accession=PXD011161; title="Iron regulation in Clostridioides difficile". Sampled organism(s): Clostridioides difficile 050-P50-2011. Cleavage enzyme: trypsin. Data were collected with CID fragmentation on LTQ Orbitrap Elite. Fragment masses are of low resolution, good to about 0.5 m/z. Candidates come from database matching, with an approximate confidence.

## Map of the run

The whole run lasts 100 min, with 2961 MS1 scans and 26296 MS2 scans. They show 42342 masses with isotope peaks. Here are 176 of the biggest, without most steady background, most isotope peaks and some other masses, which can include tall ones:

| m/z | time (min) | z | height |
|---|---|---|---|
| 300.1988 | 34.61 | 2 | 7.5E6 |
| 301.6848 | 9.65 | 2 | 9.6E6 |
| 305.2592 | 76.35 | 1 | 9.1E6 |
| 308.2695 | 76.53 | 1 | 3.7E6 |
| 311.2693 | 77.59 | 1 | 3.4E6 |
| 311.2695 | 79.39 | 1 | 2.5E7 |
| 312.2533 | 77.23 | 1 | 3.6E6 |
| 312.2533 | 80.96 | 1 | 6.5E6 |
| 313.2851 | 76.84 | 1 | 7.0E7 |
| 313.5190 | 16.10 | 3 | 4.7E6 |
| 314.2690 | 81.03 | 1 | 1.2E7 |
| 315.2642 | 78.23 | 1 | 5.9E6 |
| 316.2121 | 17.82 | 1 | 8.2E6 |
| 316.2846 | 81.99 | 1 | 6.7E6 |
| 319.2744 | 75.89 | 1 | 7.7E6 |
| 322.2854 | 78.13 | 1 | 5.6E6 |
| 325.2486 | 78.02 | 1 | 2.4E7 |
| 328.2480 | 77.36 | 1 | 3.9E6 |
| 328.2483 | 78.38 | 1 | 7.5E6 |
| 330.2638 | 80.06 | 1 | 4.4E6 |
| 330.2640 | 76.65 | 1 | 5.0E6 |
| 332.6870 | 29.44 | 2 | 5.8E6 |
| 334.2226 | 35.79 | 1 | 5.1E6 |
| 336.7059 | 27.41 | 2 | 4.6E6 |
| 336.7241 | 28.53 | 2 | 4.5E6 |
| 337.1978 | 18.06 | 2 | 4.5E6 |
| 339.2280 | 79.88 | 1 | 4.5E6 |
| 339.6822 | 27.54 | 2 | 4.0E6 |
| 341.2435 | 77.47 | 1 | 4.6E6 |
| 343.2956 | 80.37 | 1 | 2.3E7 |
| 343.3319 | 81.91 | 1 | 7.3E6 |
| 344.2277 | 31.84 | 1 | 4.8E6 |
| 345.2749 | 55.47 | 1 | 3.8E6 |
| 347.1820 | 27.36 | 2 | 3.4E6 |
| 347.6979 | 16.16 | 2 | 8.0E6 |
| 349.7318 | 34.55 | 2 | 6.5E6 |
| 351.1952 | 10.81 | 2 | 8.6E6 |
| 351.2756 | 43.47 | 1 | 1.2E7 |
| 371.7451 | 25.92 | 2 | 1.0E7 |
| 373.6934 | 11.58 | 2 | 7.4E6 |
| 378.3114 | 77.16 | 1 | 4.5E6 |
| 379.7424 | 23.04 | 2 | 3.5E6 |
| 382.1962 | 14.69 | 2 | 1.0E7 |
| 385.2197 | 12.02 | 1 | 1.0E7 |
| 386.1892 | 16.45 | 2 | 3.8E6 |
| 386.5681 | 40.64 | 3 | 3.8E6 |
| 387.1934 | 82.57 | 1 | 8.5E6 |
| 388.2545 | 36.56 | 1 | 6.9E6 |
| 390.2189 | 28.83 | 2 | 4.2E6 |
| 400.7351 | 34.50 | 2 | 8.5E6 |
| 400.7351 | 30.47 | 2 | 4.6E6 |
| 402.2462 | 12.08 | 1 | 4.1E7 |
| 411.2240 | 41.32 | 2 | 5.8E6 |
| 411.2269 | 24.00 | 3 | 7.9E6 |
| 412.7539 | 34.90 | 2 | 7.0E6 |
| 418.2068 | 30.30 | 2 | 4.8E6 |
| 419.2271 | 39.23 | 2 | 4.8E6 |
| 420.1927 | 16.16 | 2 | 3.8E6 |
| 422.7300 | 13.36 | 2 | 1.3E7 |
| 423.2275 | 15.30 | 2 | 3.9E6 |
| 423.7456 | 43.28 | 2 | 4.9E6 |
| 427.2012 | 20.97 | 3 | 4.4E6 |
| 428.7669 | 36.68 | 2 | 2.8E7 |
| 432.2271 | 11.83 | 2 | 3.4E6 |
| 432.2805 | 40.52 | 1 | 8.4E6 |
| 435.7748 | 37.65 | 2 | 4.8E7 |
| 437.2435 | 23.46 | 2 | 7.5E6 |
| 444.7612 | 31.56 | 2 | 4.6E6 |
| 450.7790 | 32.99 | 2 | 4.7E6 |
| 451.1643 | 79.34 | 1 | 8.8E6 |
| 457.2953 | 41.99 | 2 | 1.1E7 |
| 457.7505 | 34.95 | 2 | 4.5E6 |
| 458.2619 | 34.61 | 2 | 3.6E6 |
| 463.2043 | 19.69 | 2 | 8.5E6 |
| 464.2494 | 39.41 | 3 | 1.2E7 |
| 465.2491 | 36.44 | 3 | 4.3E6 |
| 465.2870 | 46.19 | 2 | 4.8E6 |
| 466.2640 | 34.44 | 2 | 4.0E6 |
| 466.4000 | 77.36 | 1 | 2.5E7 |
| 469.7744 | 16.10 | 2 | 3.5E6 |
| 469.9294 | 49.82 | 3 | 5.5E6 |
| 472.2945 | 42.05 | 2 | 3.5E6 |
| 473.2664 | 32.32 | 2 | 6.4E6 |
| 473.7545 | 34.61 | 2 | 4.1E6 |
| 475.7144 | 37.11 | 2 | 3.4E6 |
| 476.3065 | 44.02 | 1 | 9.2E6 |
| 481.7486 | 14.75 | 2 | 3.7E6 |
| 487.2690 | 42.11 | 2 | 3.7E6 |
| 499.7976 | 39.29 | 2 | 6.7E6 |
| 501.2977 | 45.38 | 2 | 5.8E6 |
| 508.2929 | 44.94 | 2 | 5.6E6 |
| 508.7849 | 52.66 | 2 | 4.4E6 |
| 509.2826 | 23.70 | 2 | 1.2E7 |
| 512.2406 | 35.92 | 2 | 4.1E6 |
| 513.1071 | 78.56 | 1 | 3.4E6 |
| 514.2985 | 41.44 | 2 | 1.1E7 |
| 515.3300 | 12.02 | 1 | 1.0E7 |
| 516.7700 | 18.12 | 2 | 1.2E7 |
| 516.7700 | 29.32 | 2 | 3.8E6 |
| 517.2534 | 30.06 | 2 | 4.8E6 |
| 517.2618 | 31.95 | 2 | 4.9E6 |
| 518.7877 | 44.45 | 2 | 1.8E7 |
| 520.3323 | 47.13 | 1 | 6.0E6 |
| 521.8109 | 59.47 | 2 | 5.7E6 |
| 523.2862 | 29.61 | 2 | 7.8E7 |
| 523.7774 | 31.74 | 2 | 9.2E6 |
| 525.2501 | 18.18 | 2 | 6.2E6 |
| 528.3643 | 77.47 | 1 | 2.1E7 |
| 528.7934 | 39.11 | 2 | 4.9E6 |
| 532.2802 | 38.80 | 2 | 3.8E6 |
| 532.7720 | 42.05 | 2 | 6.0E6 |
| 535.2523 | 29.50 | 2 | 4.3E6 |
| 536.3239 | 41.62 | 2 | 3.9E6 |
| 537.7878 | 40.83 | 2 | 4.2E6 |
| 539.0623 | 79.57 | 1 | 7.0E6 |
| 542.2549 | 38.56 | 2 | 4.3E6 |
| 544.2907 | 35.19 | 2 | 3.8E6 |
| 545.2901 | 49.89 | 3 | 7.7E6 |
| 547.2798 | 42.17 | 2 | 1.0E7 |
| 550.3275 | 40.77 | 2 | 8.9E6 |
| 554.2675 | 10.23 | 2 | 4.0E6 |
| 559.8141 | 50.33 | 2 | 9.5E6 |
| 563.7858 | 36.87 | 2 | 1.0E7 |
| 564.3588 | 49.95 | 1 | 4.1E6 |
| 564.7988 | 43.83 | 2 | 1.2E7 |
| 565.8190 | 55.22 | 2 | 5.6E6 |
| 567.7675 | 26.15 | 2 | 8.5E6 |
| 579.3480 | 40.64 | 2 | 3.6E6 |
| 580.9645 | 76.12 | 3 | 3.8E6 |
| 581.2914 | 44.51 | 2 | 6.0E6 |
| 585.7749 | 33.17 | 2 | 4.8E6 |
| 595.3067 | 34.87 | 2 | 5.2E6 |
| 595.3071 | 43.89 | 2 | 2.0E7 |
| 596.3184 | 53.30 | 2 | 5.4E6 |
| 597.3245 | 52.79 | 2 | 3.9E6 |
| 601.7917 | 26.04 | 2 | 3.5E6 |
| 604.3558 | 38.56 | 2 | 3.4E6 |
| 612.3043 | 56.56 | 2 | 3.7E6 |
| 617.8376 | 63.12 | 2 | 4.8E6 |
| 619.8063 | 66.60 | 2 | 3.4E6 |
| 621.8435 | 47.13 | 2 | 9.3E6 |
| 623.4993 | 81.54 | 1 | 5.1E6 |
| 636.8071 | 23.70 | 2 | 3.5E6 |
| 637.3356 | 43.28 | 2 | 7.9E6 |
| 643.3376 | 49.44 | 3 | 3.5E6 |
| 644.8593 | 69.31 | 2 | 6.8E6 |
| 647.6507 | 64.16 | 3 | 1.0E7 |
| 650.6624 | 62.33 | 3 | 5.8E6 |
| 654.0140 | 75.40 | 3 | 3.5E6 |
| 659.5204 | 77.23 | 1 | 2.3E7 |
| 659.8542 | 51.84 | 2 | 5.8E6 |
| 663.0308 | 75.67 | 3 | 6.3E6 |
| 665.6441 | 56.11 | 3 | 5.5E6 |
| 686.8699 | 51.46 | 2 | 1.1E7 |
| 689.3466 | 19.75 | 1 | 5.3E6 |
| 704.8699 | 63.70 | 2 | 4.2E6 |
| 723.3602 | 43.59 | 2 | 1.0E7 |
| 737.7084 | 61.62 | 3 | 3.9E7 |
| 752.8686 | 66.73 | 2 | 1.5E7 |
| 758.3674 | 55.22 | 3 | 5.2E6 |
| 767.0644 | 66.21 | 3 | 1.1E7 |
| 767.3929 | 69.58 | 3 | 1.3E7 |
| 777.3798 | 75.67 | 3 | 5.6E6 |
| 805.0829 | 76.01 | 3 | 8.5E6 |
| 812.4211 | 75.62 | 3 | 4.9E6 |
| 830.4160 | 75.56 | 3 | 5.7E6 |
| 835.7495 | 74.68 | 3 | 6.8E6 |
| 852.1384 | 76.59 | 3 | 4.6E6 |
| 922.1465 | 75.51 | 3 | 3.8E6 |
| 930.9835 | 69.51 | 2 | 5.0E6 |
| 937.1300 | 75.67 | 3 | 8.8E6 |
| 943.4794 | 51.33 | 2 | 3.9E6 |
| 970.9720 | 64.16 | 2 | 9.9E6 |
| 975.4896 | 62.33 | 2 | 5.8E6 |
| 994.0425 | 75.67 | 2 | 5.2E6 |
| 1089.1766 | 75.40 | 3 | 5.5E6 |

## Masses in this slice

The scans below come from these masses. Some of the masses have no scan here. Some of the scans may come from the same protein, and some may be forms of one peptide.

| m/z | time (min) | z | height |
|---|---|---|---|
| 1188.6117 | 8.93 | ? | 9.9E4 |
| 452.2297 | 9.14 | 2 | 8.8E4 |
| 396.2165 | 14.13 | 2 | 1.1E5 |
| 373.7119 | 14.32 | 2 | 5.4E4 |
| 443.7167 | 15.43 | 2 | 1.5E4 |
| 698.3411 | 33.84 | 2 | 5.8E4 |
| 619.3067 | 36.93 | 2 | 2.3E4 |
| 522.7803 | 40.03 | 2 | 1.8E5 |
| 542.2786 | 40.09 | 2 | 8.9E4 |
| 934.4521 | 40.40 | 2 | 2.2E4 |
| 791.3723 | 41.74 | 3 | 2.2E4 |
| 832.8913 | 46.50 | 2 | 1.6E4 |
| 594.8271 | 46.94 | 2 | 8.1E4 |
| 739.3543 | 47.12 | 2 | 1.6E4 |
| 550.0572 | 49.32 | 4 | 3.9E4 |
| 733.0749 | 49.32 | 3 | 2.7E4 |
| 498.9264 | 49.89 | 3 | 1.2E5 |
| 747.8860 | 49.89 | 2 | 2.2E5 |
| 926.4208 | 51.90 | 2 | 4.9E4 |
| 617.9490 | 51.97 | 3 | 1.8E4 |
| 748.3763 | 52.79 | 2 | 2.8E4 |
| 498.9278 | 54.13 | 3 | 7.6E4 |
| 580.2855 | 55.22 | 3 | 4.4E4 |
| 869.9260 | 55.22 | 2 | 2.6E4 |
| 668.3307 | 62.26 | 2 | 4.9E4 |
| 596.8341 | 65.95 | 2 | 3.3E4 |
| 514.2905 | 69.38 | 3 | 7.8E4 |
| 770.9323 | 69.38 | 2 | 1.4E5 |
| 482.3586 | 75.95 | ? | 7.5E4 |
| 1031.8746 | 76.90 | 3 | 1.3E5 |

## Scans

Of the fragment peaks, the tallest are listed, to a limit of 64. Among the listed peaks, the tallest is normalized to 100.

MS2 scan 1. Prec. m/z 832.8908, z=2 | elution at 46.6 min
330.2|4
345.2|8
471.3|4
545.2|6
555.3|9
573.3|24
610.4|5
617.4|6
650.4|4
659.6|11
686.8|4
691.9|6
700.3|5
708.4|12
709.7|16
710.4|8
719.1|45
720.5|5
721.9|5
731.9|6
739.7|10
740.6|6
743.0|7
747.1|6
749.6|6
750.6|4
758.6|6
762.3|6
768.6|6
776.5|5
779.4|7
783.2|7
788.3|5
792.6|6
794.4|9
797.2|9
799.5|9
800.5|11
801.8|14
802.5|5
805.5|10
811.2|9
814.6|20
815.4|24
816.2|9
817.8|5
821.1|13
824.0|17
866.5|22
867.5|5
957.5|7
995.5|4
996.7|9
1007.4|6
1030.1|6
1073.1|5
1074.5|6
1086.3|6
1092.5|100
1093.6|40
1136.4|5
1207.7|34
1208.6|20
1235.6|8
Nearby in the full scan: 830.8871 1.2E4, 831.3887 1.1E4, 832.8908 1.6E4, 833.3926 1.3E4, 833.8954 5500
Interpreted peaks:
m/z 708.4: y6
m/z 866.5: y8
m/z 995.5: y9
m/z 1092.5: y10
m/z 1207.7: y11
m/z 719.1: y13^2+
m/z 330.2: b3
m/z 573.3: b5
m/z 799.5: b7
m/z 957.5: b9
m/z 1235.6: b11
m/z 1074.5: y10-H2O
m/z 555.3: b5-H2O
m/z 824.0: precursor-H2O^2+
m/z 867.5: y8 isotope
m/z 1093.6: y10 isotope
m/z 1208.6: y11 isotope
Possible identities: {"VETQDPEGTYDALAR": "near certain, 99%"}

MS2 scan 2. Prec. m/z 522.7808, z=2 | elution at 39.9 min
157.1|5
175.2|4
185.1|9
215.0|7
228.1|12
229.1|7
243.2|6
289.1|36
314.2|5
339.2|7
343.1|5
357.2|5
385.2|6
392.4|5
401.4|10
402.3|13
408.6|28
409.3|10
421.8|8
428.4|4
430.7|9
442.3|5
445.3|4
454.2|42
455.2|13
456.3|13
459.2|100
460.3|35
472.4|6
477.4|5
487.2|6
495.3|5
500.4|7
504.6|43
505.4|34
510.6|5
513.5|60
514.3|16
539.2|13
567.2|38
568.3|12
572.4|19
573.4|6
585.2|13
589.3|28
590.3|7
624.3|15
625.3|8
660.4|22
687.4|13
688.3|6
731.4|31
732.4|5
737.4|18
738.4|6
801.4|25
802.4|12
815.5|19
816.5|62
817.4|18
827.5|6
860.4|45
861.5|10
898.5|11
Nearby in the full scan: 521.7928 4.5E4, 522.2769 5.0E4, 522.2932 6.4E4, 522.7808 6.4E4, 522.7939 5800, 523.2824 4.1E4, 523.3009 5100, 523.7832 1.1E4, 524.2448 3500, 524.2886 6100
Interpreted peaks:
m/z 589.3: y5
m/z 660.4: y6
m/z 731.4: y7
m/z 860.4: y8
m/z 430.7: y8^2+
m/z 185.1: b2
m/z 385.2: b4
m/z 456.3: b5
m/z 585.2: b6
m/z 827.5: b8
m/z 898.5: b9
m/z 442.3: y4-H2O
m/z 572.4: y5-NH3
m/z 567.2: b6-H2O
m/z 157.1: a2
m/z 357.2: a4
m/z 513.5: precursor-H2O^2+
m/z 568.3: b6-H2O isotope
m/z 573.4: y5-NH3 isotope
m/z 590.3: y5 isotope
m/z 732.4: y7 isotope
m/z 861.5: y8 isotope
Possible identities: {"ALEAAEELAK": "very likely, 95%"}

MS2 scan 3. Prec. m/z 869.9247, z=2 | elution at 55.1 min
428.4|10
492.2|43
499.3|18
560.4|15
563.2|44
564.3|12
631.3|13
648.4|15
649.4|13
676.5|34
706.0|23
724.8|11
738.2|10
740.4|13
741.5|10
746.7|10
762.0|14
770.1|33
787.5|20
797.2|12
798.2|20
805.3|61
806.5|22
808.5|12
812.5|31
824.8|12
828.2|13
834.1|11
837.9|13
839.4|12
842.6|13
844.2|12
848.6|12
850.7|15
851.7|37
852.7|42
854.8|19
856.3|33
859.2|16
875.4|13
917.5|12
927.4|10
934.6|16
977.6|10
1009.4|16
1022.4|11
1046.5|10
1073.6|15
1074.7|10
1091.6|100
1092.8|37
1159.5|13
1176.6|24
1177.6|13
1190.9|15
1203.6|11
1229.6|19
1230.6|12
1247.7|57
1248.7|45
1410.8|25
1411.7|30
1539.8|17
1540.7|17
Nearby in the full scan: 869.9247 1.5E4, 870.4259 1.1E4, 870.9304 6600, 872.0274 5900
Interpreted peaks:
m/z 563.2: y5
m/z 676.5: y6
m/z 805.3: y7
m/z 977.6: y9
m/z 1091.6: y10
m/z 1247.7: y12
m/z 1410.8: y13
m/z 706.0: y13^2+
m/z 1539.8: y14
m/z 648.4: b6
m/z 934.6: b9
m/z 1176.6: b11
m/z 1073.6: y10-H2O
m/z 631.3: b6-NH3
m/z 917.5: b9-NH3
m/z 1046.5: b10-NH3
m/z 1159.5: b11-NH3
m/z 1229.6: b12-H2O
m/z 492.2: b4 or y4
m/z 564.3: y5 isotope
m/z 806.5: y7 isotope
m/z 1074.7: y10-H2O isotope
m/z 1092.8: y10 isotope
m/z 1177.6: b11 isotope
m/z 1248.7: y12 isotope
m/z 1540.7: y14 isotope
Possible identities: {"AQEYGVNTAEIAGM[Oxidation]LR": "near certain, 99%"}

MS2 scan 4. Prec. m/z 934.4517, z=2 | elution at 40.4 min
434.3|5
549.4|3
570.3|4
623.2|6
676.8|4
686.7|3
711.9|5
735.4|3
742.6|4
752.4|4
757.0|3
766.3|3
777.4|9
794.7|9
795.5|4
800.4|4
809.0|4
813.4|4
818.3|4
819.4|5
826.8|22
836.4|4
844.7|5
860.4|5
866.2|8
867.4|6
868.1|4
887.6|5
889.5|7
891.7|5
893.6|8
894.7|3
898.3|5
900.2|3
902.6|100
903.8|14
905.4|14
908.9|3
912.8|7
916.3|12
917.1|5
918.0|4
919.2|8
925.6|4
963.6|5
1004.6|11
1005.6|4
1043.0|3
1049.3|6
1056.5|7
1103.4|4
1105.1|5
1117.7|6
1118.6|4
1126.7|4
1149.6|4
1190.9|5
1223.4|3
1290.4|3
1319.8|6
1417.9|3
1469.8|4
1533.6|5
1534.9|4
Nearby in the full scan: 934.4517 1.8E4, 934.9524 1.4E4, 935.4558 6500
Interpreted peaks:
m/z 434.3: y4
m/z 549.4: y5
m/z 777.4: y7
m/z 905.4: y8
m/z 1004.6: y9
m/z 1117.7: y10
m/z 1417.9: y13
m/z 826.8: y15^2+
m/z 623.2: b6
m/z 963.6: b9
m/z 1319.8: b12
m/z 836.4: a8
m/z 925.6: precursor-H2O^2+
m/z 1005.6: y9 isotope
m/z 1118.6: y10 isotope
Possible identities: {"SESM[Oxidation]GDKIVQVEDVTSK": "near certain, 99%"}

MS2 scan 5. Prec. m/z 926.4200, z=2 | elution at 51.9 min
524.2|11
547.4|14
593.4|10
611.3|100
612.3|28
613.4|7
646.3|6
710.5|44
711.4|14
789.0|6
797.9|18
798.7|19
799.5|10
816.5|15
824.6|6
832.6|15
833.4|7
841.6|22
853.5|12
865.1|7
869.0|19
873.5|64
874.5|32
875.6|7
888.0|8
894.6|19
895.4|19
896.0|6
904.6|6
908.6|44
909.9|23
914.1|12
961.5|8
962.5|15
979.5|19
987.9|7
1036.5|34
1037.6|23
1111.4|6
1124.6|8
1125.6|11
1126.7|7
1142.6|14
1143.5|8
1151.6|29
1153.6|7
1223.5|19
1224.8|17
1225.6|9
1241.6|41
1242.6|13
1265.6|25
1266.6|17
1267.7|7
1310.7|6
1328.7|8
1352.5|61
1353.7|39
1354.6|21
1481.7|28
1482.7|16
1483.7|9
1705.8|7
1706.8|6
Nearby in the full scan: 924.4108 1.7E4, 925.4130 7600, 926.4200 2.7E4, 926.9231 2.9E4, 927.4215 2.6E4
Interpreted peaks:
m/z 524.2: y4
m/z 611.3: y5
m/z 710.5: y6
m/z 873.5: y7
m/z 1036.5: y8
m/z 1151.6: y9
m/z 1265.6: y10
m/z 1352.5: y11
m/z 1481.7: y12
m/z 797.9: y13^2+
m/z 841.6: y14^2+
m/z 816.5: b8
m/z 979.5: b9
m/z 1142.6: b10
m/z 1241.6: b11
m/z 1328.7: b12
m/z 1705.8: b15
m/z 593.4: y5-H2O
m/z 832.6: y14-H2O^2+
m/z 961.5: b9-H2O
m/z 962.5: b9-NH3
m/z 1124.6: b10-H2O
m/z 1125.6: b10-NH3
m/z 1310.7: b12-H2O
m/z 612.3: y5 isotope
m/z 711.4: y6 isotope
m/z 874.5: y7 isotope
m/z 1037.6: y8 isotope
m/z 1126.7: b10-NH3 isotope
m/z 1143.5: b10 isotope
m/z 1242.6: b11 isotope
m/z 1266.6: y10 isotope
m/z 1353.7: y11 isotope
m/z 1482.7: y12 isotope
m/z 1706.8: b15 isotope
Possible identities: {"GLSLESNDYYVSM[Oxidation]TEK": "near certain, 99%"}

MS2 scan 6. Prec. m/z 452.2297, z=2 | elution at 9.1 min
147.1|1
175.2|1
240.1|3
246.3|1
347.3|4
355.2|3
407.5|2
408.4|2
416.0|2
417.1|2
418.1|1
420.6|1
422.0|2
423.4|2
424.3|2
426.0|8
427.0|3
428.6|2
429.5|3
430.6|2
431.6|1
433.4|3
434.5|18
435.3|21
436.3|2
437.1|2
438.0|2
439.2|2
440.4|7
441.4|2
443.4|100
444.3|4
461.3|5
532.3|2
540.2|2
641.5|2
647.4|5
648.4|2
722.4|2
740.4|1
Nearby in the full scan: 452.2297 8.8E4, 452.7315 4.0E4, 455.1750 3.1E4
Interpreted peaks:
m/z 347.3: y3
m/z 461.3: y4
m/z 532.3: y5
m/z 647.4: y6
m/z 240.1: b2-NH3
m/z 355.2: b3-NH3
m/z 443.4: precursor-H2O^2+
m/z 648.4: y6 isotope
Possible identities: {"QQDANTVK": "near certain, 99%"}

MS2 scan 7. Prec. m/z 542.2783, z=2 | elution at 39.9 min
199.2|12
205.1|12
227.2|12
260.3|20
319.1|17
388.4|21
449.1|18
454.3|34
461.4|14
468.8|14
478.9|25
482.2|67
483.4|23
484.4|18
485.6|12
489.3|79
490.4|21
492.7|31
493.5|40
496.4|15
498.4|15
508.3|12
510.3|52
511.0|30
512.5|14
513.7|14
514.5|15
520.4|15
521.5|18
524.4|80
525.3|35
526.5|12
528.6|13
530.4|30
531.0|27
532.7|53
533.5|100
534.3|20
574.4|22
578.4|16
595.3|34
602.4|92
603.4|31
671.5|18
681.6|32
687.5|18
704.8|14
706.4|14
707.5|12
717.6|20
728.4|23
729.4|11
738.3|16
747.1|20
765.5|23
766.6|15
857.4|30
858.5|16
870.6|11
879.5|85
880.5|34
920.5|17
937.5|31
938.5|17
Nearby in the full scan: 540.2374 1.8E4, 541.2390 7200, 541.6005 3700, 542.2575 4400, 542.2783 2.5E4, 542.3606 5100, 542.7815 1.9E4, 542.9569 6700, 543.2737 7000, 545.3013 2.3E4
Interpreted peaks:
m/z 260.3: y2
m/z 388.4: y3
m/z 489.3: y4
m/z 602.4: y5
m/z 765.5: y6
m/z 879.5: y7
m/z 205.1: b2
m/z 319.1: b3
m/z 482.2: b4
m/z 595.3: b5
m/z 937.5: b8
m/z 533.5: precursor-H2O^2+
m/z 483.4: b4 isotope
m/z 490.4: y4 isotope
m/z 603.4: y5 isotope
m/z 766.6: y6 isotope
m/z 880.5: y7 isotope
m/z 938.5: b8 isotope
Possible identities: {"GM[Oxidation]NYLTQIK": "near certain, 99%"}

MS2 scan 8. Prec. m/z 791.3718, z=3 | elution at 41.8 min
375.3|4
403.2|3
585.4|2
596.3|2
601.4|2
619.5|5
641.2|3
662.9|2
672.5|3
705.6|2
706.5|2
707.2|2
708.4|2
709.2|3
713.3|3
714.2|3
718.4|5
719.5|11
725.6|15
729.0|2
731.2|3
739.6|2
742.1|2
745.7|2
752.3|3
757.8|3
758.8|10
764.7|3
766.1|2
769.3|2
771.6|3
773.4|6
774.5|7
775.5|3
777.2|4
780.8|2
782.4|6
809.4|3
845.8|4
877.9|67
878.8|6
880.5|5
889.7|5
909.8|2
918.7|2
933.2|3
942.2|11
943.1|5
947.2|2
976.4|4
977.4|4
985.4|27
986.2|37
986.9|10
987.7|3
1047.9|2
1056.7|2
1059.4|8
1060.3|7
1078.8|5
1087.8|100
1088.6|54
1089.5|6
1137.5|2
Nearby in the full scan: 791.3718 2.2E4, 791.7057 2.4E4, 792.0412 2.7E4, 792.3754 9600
Interpreted peaks:
m/z 708.4: y6
m/z 809.4: y7
m/z 877.9: y17^2+
m/z 942.2: y18^2+
m/z 985.4: y19^2+
m/z 1087.8: y21^2+
m/z 725.6: y21^3+
m/z 758.8: y22^3+
m/z 403.2: b4
m/z 719.5: y14-H2O^2+ or y21-H2O^3+
Possible identities: {"VVGFSEPNSSSASKGETLGDTM[Oxidation]R": "very likely, 90%"}

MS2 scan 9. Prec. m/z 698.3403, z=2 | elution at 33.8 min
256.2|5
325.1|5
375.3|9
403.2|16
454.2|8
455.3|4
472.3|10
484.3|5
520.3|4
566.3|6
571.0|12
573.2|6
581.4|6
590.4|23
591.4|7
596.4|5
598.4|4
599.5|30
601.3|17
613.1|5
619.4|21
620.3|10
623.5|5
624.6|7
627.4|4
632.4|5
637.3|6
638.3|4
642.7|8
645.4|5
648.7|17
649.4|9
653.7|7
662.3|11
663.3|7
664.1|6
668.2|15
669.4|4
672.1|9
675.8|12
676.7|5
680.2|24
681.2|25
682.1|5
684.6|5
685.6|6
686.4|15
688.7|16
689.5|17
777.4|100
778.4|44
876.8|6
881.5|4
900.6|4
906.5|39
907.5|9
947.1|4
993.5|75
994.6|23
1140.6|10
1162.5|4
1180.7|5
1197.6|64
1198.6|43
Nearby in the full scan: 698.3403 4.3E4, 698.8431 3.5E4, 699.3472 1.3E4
Interpreted peaks:
m/z 566.3: y6
m/z 777.4: y8
m/z 906.5: y9
m/z 993.5: y10
m/z 1140.6: y11
m/z 571.0: y11^2+
m/z 1197.6: y12
m/z 599.5: y12^2+
m/z 648.7: y13^2+
m/z 256.2: b3
m/z 403.2: b4
m/z 619.4: b6
m/z 1162.5: b12
m/z 662.3: y7-H2O
m/z 1180.7: y12-NH3
m/z 590.4: y12-H2O^2+
m/z 472.3: b5-H2O
m/z 601.3: b6-H2O
m/z 900.6: b9-NH3
m/z 375.3: a4
m/z 689.5: precursor-H2O^2+
m/z 620.3: b6 isotope
m/z 778.4: y8 isotope
m/z 907.5: y9 isotope
m/z 994.6: y10 isotope
m/z 1198.6: y12 isotope
Possible identities: {"VVGFSEPNSSSASK": "near certain, 99%"}

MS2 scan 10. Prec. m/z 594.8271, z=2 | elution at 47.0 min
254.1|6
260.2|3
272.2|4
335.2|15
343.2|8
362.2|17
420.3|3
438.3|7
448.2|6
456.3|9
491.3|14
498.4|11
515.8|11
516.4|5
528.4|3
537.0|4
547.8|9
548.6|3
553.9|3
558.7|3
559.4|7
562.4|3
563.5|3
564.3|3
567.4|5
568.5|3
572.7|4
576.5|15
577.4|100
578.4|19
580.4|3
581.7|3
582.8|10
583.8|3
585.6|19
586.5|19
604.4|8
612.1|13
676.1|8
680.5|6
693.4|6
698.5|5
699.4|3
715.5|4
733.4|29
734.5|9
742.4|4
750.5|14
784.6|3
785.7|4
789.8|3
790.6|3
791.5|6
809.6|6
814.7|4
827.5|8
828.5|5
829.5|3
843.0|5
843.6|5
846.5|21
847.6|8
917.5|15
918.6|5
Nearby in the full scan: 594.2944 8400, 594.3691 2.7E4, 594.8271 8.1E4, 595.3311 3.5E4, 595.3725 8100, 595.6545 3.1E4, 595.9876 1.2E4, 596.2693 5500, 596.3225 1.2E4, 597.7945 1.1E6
Interpreted peaks:
m/z 362.2: y3
m/z 491.3: y4
m/z 604.4: y5
m/z 733.4: y6
m/z 846.5: y7
m/z 917.5: y8
m/z 515.8: y9^2+
m/z 272.2: b3
m/z 343.2: b4
m/z 456.3: b5
m/z 698.5: b7
m/z 827.5: b8
m/z 715.5: y6-H2O
m/z 254.1: b3-H2O
m/z 438.3: b5-H2O
m/z 567.4: b6-H2O
m/z 680.5: b7-H2O
m/z 699.4: b7 isotope
m/z 734.5: y6 isotope
m/z 847.6: y7 isotope
m/z 918.6: y8 isotope
Possible identities: {"ASIAIELESQK": "near certain, 99%"}

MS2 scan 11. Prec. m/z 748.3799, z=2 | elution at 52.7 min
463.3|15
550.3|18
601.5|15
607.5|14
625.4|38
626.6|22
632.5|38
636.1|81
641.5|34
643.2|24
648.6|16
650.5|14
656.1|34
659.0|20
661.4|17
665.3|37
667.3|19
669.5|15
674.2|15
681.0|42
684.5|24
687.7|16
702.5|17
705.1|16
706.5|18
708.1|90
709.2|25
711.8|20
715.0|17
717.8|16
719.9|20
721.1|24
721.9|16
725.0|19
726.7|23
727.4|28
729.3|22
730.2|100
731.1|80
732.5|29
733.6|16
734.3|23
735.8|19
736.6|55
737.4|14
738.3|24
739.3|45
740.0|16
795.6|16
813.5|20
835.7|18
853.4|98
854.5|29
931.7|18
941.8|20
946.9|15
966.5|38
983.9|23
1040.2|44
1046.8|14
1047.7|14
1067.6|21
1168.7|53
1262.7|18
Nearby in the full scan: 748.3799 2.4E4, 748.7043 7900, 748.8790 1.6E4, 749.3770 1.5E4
Interpreted peaks:
m/z 463.3: y4
m/z 550.3: y5
m/z 665.3: y6
m/z 853.4: y8
m/z 966.5: y9
m/z 1067.6: y10
m/z 1168.7: y11
m/z 641.5: y12^2+
m/z 1262.7: b12
m/z 734.3: y7-H2O
m/z 625.4: b6-H2O
m/z 813.5: b8-H2O
m/z 739.3: precursor-H2O^2+
m/z 854.5: y8 isotope
Possible identities: {"TLITTLTSDSNN[Deamidated]SK": "likely, 65%", "TLITTLTSDSN[Deamidated]NSK": "long shot, 30%"}
The site of the modification is ambiguous.

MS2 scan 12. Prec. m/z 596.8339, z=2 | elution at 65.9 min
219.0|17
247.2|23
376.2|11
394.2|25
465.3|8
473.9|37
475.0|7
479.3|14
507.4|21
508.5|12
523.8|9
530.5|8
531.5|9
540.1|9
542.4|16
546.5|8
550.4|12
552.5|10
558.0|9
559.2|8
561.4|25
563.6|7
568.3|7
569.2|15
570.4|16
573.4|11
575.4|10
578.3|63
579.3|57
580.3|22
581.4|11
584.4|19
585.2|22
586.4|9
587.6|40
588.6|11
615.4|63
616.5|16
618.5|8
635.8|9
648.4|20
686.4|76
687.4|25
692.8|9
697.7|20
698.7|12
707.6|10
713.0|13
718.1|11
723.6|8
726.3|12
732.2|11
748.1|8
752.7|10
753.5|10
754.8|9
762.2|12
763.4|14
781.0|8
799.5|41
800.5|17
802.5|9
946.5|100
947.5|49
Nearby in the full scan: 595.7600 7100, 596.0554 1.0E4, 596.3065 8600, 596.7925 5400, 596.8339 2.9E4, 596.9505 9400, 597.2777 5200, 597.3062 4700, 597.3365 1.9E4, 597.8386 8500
Interpreted peaks:
m/z 615.4: y5
m/z 686.4: y6
m/z 799.5: y7
m/z 946.5: y8
m/z 473.9: y8^2+
m/z 247.2: b2
m/z 394.2: b3
m/z 507.4: b4
m/z 578.3: b5
m/z 376.2: b3-H2O
m/z 479.3: a4
m/z 587.6: precursor-H2O^2+
m/z 616.5: y5 isotope
m/z 687.4: y6 isotope
m/z 800.5: y7 isotope
m/z 947.5: y8 isotope
Possible identities: {"FVFIAPEELK": "very likely, 90%"}

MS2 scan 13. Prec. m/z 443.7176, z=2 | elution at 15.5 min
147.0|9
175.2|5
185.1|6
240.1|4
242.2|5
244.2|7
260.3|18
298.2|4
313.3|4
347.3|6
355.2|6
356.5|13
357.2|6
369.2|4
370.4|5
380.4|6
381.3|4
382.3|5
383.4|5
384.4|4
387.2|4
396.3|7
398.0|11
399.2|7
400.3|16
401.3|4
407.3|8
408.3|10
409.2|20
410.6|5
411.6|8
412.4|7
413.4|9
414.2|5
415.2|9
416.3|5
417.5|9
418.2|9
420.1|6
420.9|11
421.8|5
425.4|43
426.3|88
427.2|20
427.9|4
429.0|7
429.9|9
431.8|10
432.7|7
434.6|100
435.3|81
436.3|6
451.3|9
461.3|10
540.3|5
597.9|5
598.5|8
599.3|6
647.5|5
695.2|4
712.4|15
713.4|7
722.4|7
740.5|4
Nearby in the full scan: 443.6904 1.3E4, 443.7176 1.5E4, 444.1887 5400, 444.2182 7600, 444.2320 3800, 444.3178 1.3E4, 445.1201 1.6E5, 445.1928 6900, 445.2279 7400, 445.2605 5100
Against scan 6, the neutral mass is about 17.02 Da lighter. Recurring here: scan 6's y3, y4 and y6.
Interpreted peaks:
m/z 147.0: y1
m/z 347.3: y3
m/z 461.3: y4
m/z 647.5: y6
m/z 240.1: b2
m/z 355.2: b3
m/z 426.3: b4
m/z 540.3: b5
m/z 740.5: b7
m/z 408.3: b4-H2O
m/z 409.2: b4-NH3
m/z 722.4: b7-H2O
m/z 712.4: a7
m/z 434.6: precursor-H2O^2+
m/z 427.2: b4 isotope
Possible identities: {"[Gln->pyro-Glu]-QQDANTVK": "very likely, 90%"}

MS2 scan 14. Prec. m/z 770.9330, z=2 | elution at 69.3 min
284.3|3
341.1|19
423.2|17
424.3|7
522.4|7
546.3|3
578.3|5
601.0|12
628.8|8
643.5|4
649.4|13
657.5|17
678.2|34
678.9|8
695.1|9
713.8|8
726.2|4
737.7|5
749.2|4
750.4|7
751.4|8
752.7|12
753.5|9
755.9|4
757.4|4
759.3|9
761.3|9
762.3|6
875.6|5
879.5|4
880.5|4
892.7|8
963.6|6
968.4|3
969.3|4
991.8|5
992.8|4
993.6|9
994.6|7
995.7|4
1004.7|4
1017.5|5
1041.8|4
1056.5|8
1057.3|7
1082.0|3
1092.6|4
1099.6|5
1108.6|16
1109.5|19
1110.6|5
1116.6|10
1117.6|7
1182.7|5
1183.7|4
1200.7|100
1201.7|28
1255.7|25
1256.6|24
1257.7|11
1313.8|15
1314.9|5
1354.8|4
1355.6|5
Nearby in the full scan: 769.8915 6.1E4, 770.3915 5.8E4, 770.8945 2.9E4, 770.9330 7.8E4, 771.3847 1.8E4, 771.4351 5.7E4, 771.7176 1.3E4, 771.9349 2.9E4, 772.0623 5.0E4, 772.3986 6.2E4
Interpreted peaks:
m/z 578.3: y5
m/z 1004.7: y9
m/z 1200.7: y11
m/z 601.0: y11^2+
m/z 1313.8: y12
m/z 657.5: y12^2+
m/z 341.1: b3
m/z 892.7: b8
m/z 963.6: b9
m/z 1092.6: b10
m/z 1182.7: y11-H2O
m/z 649.4: y6 or b6-NH3
m/z 1201.7: y11 isotope
m/z 1314.9: y12 isotope
Possible identities: {"NIIPVELIAENTSK": "near certain, 99%"}

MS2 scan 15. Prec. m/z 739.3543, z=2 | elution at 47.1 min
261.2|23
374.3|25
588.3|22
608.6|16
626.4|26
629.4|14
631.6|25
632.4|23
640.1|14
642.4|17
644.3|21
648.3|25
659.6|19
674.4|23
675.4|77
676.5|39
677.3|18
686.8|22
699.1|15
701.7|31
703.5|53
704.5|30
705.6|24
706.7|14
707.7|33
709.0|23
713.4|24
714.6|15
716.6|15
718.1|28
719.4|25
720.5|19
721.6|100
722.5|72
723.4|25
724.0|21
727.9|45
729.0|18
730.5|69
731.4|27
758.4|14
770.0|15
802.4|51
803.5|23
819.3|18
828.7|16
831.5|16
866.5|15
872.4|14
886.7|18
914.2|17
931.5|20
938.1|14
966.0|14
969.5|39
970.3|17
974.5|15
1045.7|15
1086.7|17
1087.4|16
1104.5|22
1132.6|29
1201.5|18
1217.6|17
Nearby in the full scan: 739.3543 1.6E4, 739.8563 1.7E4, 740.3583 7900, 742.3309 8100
Interpreted peaks:
m/z 261.2: y2
m/z 374.3: y3
m/z 588.3: y5
m/z 703.5: y6
m/z 802.4: y7
m/z 931.5: y8
m/z 1045.7: y9
m/z 1132.6: y10
m/z 1104.5: b10
m/z 1217.6: b11
m/z 872.4: b8-H2O
m/z 1087.4: b10-NH3
m/z 730.5: precursor-H2O^2+
m/z 704.5: y6 isotope
m/z 803.5: y7 isotope
Possible identities: {"TDESNEVDTIINK": "near certain, 99%"}

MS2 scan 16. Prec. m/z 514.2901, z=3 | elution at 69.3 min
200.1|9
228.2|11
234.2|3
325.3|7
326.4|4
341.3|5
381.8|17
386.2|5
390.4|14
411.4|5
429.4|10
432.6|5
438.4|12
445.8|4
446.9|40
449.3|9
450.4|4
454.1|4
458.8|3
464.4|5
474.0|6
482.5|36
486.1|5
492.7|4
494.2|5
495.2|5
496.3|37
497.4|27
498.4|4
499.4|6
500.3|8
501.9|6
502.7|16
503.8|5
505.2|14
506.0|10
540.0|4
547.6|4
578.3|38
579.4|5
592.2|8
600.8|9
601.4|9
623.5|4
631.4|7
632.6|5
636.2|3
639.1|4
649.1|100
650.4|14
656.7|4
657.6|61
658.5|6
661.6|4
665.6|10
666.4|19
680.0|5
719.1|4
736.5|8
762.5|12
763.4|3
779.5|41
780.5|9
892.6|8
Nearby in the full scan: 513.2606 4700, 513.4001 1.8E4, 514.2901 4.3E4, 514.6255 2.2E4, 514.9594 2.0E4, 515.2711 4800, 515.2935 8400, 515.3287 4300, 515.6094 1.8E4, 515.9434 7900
Same neutral mass as scan 14, at another charge and at about the same time. Recurring here: scan 14's b3, b8, y5, y11^2+ and y12^2+.
Interpreted peaks:
m/z 234.2: y2
m/z 449.3: y4
m/z 578.3: y5
m/z 762.5: y7
m/z 381.8: y7^2+
m/z 502.7: y9^2+
m/z 600.8: y11^2+
m/z 657.6: y12^2+
m/z 228.2: b2
m/z 341.3: b3
m/z 666.4: b6
m/z 779.5: b7
m/z 390.4: b7^2+
m/z 892.6: b8
m/z 446.9: b8^2+
m/z 482.5: b9^2+
m/z 631.4: y6-H2O
m/z 429.4: y8-H2O^2+
m/z 200.1: a2
m/z 438.4: b4 or y8^2+
m/z 579.4: y5 isotope
m/z 763.4: y7 isotope
m/z 780.5: b7 isotope
Possible identities: {"NIIPVELIAENTSK": "near certain, 99%"}

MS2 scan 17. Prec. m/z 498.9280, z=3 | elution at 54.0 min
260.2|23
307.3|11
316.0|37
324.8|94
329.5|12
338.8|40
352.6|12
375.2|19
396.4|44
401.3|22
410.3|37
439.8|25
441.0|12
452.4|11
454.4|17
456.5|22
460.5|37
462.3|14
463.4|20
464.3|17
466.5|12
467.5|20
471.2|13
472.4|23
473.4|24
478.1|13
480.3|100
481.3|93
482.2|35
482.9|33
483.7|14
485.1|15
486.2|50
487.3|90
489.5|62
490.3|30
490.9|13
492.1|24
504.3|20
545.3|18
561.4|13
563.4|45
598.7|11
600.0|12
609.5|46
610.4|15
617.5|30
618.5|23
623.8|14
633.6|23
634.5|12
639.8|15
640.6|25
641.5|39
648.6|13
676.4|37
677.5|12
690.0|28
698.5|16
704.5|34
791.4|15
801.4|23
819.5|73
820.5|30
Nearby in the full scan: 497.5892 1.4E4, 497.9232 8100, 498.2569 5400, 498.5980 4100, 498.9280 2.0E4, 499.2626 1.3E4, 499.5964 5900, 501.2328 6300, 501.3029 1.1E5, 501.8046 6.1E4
Interpreted peaks:
m/z 260.2: y2
m/z 375.2: y3
m/z 504.3: y4
m/z 617.5: y5
m/z 704.5: y6
m/z 819.5: y7
m/z 410.3: y7^2+
m/z 462.3: b4
m/z 563.4: b5
m/z 676.4: b6
m/z 338.8: b6^2+
m/z 791.4: b7
m/z 396.4: b7^2+
m/z 439.8: b8^2+
m/z 545.3: b5-H2O
m/z 677.5: b6 isotope
m/z 820.5: y7 isotope
Possible identities: {"FKADTIDSLEDIK": "near certain, 99%"}

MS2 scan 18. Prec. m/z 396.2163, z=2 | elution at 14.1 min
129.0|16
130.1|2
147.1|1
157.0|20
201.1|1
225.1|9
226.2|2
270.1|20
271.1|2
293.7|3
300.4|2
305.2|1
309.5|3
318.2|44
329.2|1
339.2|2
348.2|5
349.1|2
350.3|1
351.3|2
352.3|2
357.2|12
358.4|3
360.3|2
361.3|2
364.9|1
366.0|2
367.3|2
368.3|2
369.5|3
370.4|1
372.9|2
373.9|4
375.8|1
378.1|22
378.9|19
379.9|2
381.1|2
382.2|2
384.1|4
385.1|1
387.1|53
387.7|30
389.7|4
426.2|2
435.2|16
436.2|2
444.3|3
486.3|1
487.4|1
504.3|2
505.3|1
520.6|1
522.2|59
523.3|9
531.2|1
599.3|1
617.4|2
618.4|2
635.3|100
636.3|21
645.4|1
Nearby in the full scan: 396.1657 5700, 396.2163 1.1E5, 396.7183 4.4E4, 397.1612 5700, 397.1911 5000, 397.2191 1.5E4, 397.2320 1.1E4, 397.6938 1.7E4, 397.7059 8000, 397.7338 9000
Interpreted peaks:
m/z 348.2: y3
m/z 435.2: y4
m/z 522.2: y5
m/z 635.3: y6
m/z 318.2: y6^2+
m/z 157.0: b2
m/z 270.1: b3
m/z 357.2: b4
m/z 444.3: b5
m/z 618.4: y6-NH3
m/z 426.2: b5-H2O
m/z 129.0: a2 or y1-H2O
m/z 387.1: precursor-H2O^2+
m/z 358.4: b4 isotope
m/z 436.2: y4 isotope
m/z 523.3: y5 isotope
m/z 636.3: y6 isotope
Possible identities: {"GVLSSSNK": "near certain, 99%"}

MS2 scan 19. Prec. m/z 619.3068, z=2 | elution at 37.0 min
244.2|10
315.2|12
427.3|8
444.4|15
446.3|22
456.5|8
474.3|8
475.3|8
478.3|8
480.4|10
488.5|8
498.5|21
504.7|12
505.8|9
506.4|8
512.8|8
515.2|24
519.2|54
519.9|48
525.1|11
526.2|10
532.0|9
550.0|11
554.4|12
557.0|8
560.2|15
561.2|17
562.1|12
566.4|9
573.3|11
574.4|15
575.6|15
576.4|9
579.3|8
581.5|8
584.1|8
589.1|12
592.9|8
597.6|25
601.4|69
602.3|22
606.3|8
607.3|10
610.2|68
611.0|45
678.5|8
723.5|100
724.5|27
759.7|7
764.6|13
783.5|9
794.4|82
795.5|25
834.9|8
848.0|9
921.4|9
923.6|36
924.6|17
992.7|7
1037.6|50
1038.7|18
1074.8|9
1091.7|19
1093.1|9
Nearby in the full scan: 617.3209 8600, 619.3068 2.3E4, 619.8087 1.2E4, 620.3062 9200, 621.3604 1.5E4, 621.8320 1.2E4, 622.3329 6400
Interpreted peaks:
m/z 446.3: y4
m/z 560.2: y5
m/z 723.5: y6
m/z 794.4: y7
m/z 923.6: y8
m/z 1037.6: y9
m/z 519.2: y9^2+
m/z 315.2: b3
m/z 444.4: b4
m/z 515.2: b5
m/z 678.5: b6
m/z 921.4: b8
m/z 992.7: b9
m/z 1091.7: b10
m/z 427.3: b4-NH3
m/z 610.2: precursor-H2O^2+
m/z 724.5: y6 isotope
m/z 795.5: y7 isotope
m/z 924.6: y8 isotope
m/z 1038.7: y9 isotope
Possible identities: {"SLNEAYNEAVK": "near certain, 99%"}

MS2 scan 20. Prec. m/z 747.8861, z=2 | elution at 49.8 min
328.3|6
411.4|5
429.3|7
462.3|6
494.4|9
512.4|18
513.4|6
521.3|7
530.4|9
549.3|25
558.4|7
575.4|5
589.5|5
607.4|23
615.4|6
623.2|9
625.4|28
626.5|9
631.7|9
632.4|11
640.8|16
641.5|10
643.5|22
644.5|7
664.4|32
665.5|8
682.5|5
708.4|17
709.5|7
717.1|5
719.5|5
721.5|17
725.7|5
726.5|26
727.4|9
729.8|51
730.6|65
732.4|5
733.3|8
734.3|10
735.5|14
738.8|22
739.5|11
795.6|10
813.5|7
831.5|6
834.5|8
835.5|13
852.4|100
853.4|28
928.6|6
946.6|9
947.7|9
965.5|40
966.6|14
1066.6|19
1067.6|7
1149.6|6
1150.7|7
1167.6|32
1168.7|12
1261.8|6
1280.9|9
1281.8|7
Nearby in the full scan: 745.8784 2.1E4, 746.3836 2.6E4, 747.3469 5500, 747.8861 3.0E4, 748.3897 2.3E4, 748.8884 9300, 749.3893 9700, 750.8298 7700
Interpreted peaks:
m/z 462.3: y4
m/z 549.3: y5
m/z 664.4: y6
m/z 852.4: y8
m/z 965.5: y9
m/z 1066.6: y10
m/z 1167.6: y11
m/z 640.8: y12^2+
m/z 328.3: b3
m/z 429.3: b4
m/z 530.4: b5
m/z 643.5: b6
m/z 831.5: b8
m/z 946.6: b9
m/z 1261.8: b12
m/z 733.3: y7-H2O
m/z 734.3: y7-NH3
m/z 834.5: y8-H2O
m/z 1149.6: y11-H2O
m/z 1150.7: y11-NH3
m/z 575.4: y11-H2O^2+
m/z 411.4: b4-H2O
m/z 512.4: b5-H2O
m/z 625.4: b6-H2O
m/z 726.5: b7-H2O
m/z 813.5: b8-H2O
m/z 928.6: b9-H2O
m/z 615.4: a6
m/z 738.8: precursor-H2O^2+
m/z 626.5: b6-H2O isotope
m/z 644.5: b6 isotope
m/z 665.5: y6 isotope
m/z 727.4: b7-H2O isotope
m/z 853.4: y8 isotope
m/z 966.6: y9 isotope
m/z 1067.6: y10 isotope
m/z 1168.7: y11 isotope
Possible identities: {"TLITTLTSDSNNSK": "near certain, 99%"}

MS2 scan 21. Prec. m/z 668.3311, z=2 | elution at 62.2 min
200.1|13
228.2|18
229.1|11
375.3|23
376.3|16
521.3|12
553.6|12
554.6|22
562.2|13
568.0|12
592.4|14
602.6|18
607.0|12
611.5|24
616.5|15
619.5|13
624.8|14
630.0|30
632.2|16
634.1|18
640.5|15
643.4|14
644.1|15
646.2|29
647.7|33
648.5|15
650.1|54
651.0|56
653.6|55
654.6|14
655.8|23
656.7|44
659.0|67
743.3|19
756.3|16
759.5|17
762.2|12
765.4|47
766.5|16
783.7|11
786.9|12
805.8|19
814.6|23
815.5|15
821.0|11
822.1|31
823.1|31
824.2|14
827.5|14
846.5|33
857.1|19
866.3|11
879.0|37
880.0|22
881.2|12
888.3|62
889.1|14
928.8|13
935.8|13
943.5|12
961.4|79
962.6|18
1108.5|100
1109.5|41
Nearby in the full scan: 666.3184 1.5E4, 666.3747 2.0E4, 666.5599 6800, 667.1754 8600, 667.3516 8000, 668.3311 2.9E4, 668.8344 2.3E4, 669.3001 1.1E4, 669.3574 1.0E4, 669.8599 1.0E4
Interpreted peaks:
m/z 759.5: y6
m/z 846.5: y7
m/z 961.4: y8
m/z 1108.5: y9
m/z 611.5: y10^2+
m/z 228.2: b2
m/z 375.3: b3
m/z 200.1: a2
m/z 659.0: precursor-H2O^2+
m/z 1109.5: y9 isotope
Possible identities: {"NLFDSEDNIIR": "near certain, 99%"}

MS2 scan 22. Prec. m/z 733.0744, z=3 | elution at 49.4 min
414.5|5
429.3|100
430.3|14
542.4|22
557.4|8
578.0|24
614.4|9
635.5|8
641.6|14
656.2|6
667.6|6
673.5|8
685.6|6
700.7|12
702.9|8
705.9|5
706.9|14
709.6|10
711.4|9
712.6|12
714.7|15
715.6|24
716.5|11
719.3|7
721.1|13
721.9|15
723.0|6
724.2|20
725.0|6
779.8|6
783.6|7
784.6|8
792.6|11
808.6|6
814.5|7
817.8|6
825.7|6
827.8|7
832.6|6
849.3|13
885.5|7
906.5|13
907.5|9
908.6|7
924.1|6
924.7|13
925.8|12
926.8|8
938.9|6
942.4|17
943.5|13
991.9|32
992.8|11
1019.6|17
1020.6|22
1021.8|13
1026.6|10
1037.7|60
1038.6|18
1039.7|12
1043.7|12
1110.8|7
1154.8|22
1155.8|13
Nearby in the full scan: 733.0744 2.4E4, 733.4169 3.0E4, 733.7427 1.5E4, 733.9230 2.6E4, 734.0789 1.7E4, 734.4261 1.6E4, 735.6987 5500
Interpreted peaks:
m/z 557.4: y5
m/z 685.6: y6
m/z 827.8: y8
m/z 414.5: y8^2+
m/z 1154.8: y11
m/z 578.0: y11^2+
m/z 792.6: y15^2+
m/z 849.3: y16^2+
m/z 991.9: y19^2+
m/z 614.4: b6
m/z 1043.7: b10
m/z 667.6: y6-H2O
m/z 783.6: y15-H2O^2+
m/z 712.6: b14-H2O^2+
m/z 942.4: y18^2+ or y9
m/z 1155.8: y11 isotope
Possible identities: {"SKVDALQTSLPDDAAKPTVLK": "near certain, 99%"}

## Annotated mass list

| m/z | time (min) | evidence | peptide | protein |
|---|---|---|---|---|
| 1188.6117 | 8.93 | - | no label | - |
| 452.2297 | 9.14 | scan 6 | QQDANTVK | Multidrug efflux pump (Q181Y9) |
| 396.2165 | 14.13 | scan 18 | GVLSSSNK | Multidrug efflux pump (Q181Y9) |
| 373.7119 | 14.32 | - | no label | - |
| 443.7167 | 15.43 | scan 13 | [Gln->pyro-Glu]-QQDANTVK | Multidrug efflux pump (Q181Y9) |
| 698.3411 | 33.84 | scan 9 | VVGFSEPNSSSASK | pyrB |
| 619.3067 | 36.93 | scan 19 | SLNEAYNEAVK | clpB |
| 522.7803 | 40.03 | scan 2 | ALEAAEELAK | Transketolase, central and C-terminal (Sedoheptulose-7-phosphate:D-glyceraldehyde-3-phosphate glycolaldehydetransferase) (A0AAX3GY65) |
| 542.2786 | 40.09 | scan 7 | GM[Oxidation]NYLTQIK | 5-bromo-4-chloroindolyl phosphate hydrolysis protein (A0A346UT56) |
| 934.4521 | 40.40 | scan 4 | SESM[Oxidation]GDKIVQVEDVTSK | 5-bromo-4-chloroindolyl phosphate hydrolysis protein (A0A346UT56) |
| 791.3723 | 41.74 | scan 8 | VVGFSEPNSSSASKGETLGDTM[Oxidation]R | pyrB |
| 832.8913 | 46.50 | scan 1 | VETQDPEGTYDALAR | clpB |
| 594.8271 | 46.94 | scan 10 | ASIAIELESQK | Multidrug efflux pump (Q181Y9) |
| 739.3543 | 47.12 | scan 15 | TDESNEVDTIINK | 5-bromo-4-chloroindolyl phosphate hydrolysis protein (A0A346UT56) |
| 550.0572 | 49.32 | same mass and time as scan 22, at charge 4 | SKVDALQTSLPDDAAKPTVLK | Multidrug efflux pump (Q181Y9) |
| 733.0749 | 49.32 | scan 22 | SKVDALQTSLPDDAAKPTVLK | Multidrug efflux pump (Q181Y9) |
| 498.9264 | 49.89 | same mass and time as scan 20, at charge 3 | TLITTLTSDSNNSK | Multidrug efflux pump (Q181Y9) |
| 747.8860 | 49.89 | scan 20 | TLITTLTSDSNNSK | Multidrug efflux pump (Q181Y9) |
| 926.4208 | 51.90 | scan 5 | GLSLESNDYYVSM[Oxidation]TEK | Multidrug efflux pump (Q181Y9) |
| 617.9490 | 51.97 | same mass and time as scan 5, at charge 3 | GLSLESNDYYVSM[Oxidation]TEK | Multidrug efflux pump (Q181Y9) |
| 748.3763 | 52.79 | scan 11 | TLITTLTSDSNN[Deamidated]SK (site uncertain) | Multidrug efflux pump (Q181Y9) |
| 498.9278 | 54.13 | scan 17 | FKADTIDSLEDIK | Multidrug efflux pump (Q181Y9) |
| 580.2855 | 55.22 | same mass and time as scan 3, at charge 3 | AQEYGVNTAEIAGM[Oxidation]LR | Multidrug efflux pump (Q181Y9) |
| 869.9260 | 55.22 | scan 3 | AQEYGVNTAEIAGM[Oxidation]LR | Multidrug efflux pump (Q181Y9) |
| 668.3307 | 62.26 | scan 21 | NLFDSEDNIIR | clpB |
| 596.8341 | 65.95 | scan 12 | FVFIAPEELK | pyrB |
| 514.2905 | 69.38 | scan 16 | NIIPVELIAENTSK | 5-bromo-4-chloroindolyl phosphate hydrolysis protein (A0A346UT56) |
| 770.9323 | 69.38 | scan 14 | NIIPVELIAENTSK | 5-bromo-4-chloroindolyl phosphate hydrolysis protein (A0A346UT56) |
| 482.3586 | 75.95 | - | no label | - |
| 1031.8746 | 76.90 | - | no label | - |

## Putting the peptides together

- Scans 1, 19 and 21: 3 peptides of Chaperone protein ClpB (clpB, Q187Y8). These scans cover residues 13-23, 154-168 and 628-638 of its 864 residues.
- Scans 3, 5, 6, 10, 11, 13, 17, 18, 20 and 22: 8 peptides of Multidrug efflux pump (CD630_24070, Q181Y9). These scans cover residues 110-130, 206-213, 288-295, 567-582, 592-616, 710-725 and 749-761 of its 1044 residues.
- Scans 4, 7, 14, 15 and 16: 4 peptides of 5-bromo-4-chloroindolyl phosphate hydrolysis protein (NCTC13307_03076, A0A346UT56). These scans cover residues 93-106, 161-182 and 190-206 of its 306 residues.
- Scans 8, 9 and 12: 3 peptides of Aspartate carbamoyltransferase catalytic subunit (pyrB, Q18CS8). These scans cover residues 70-92 and 182-191 of its 306 residues.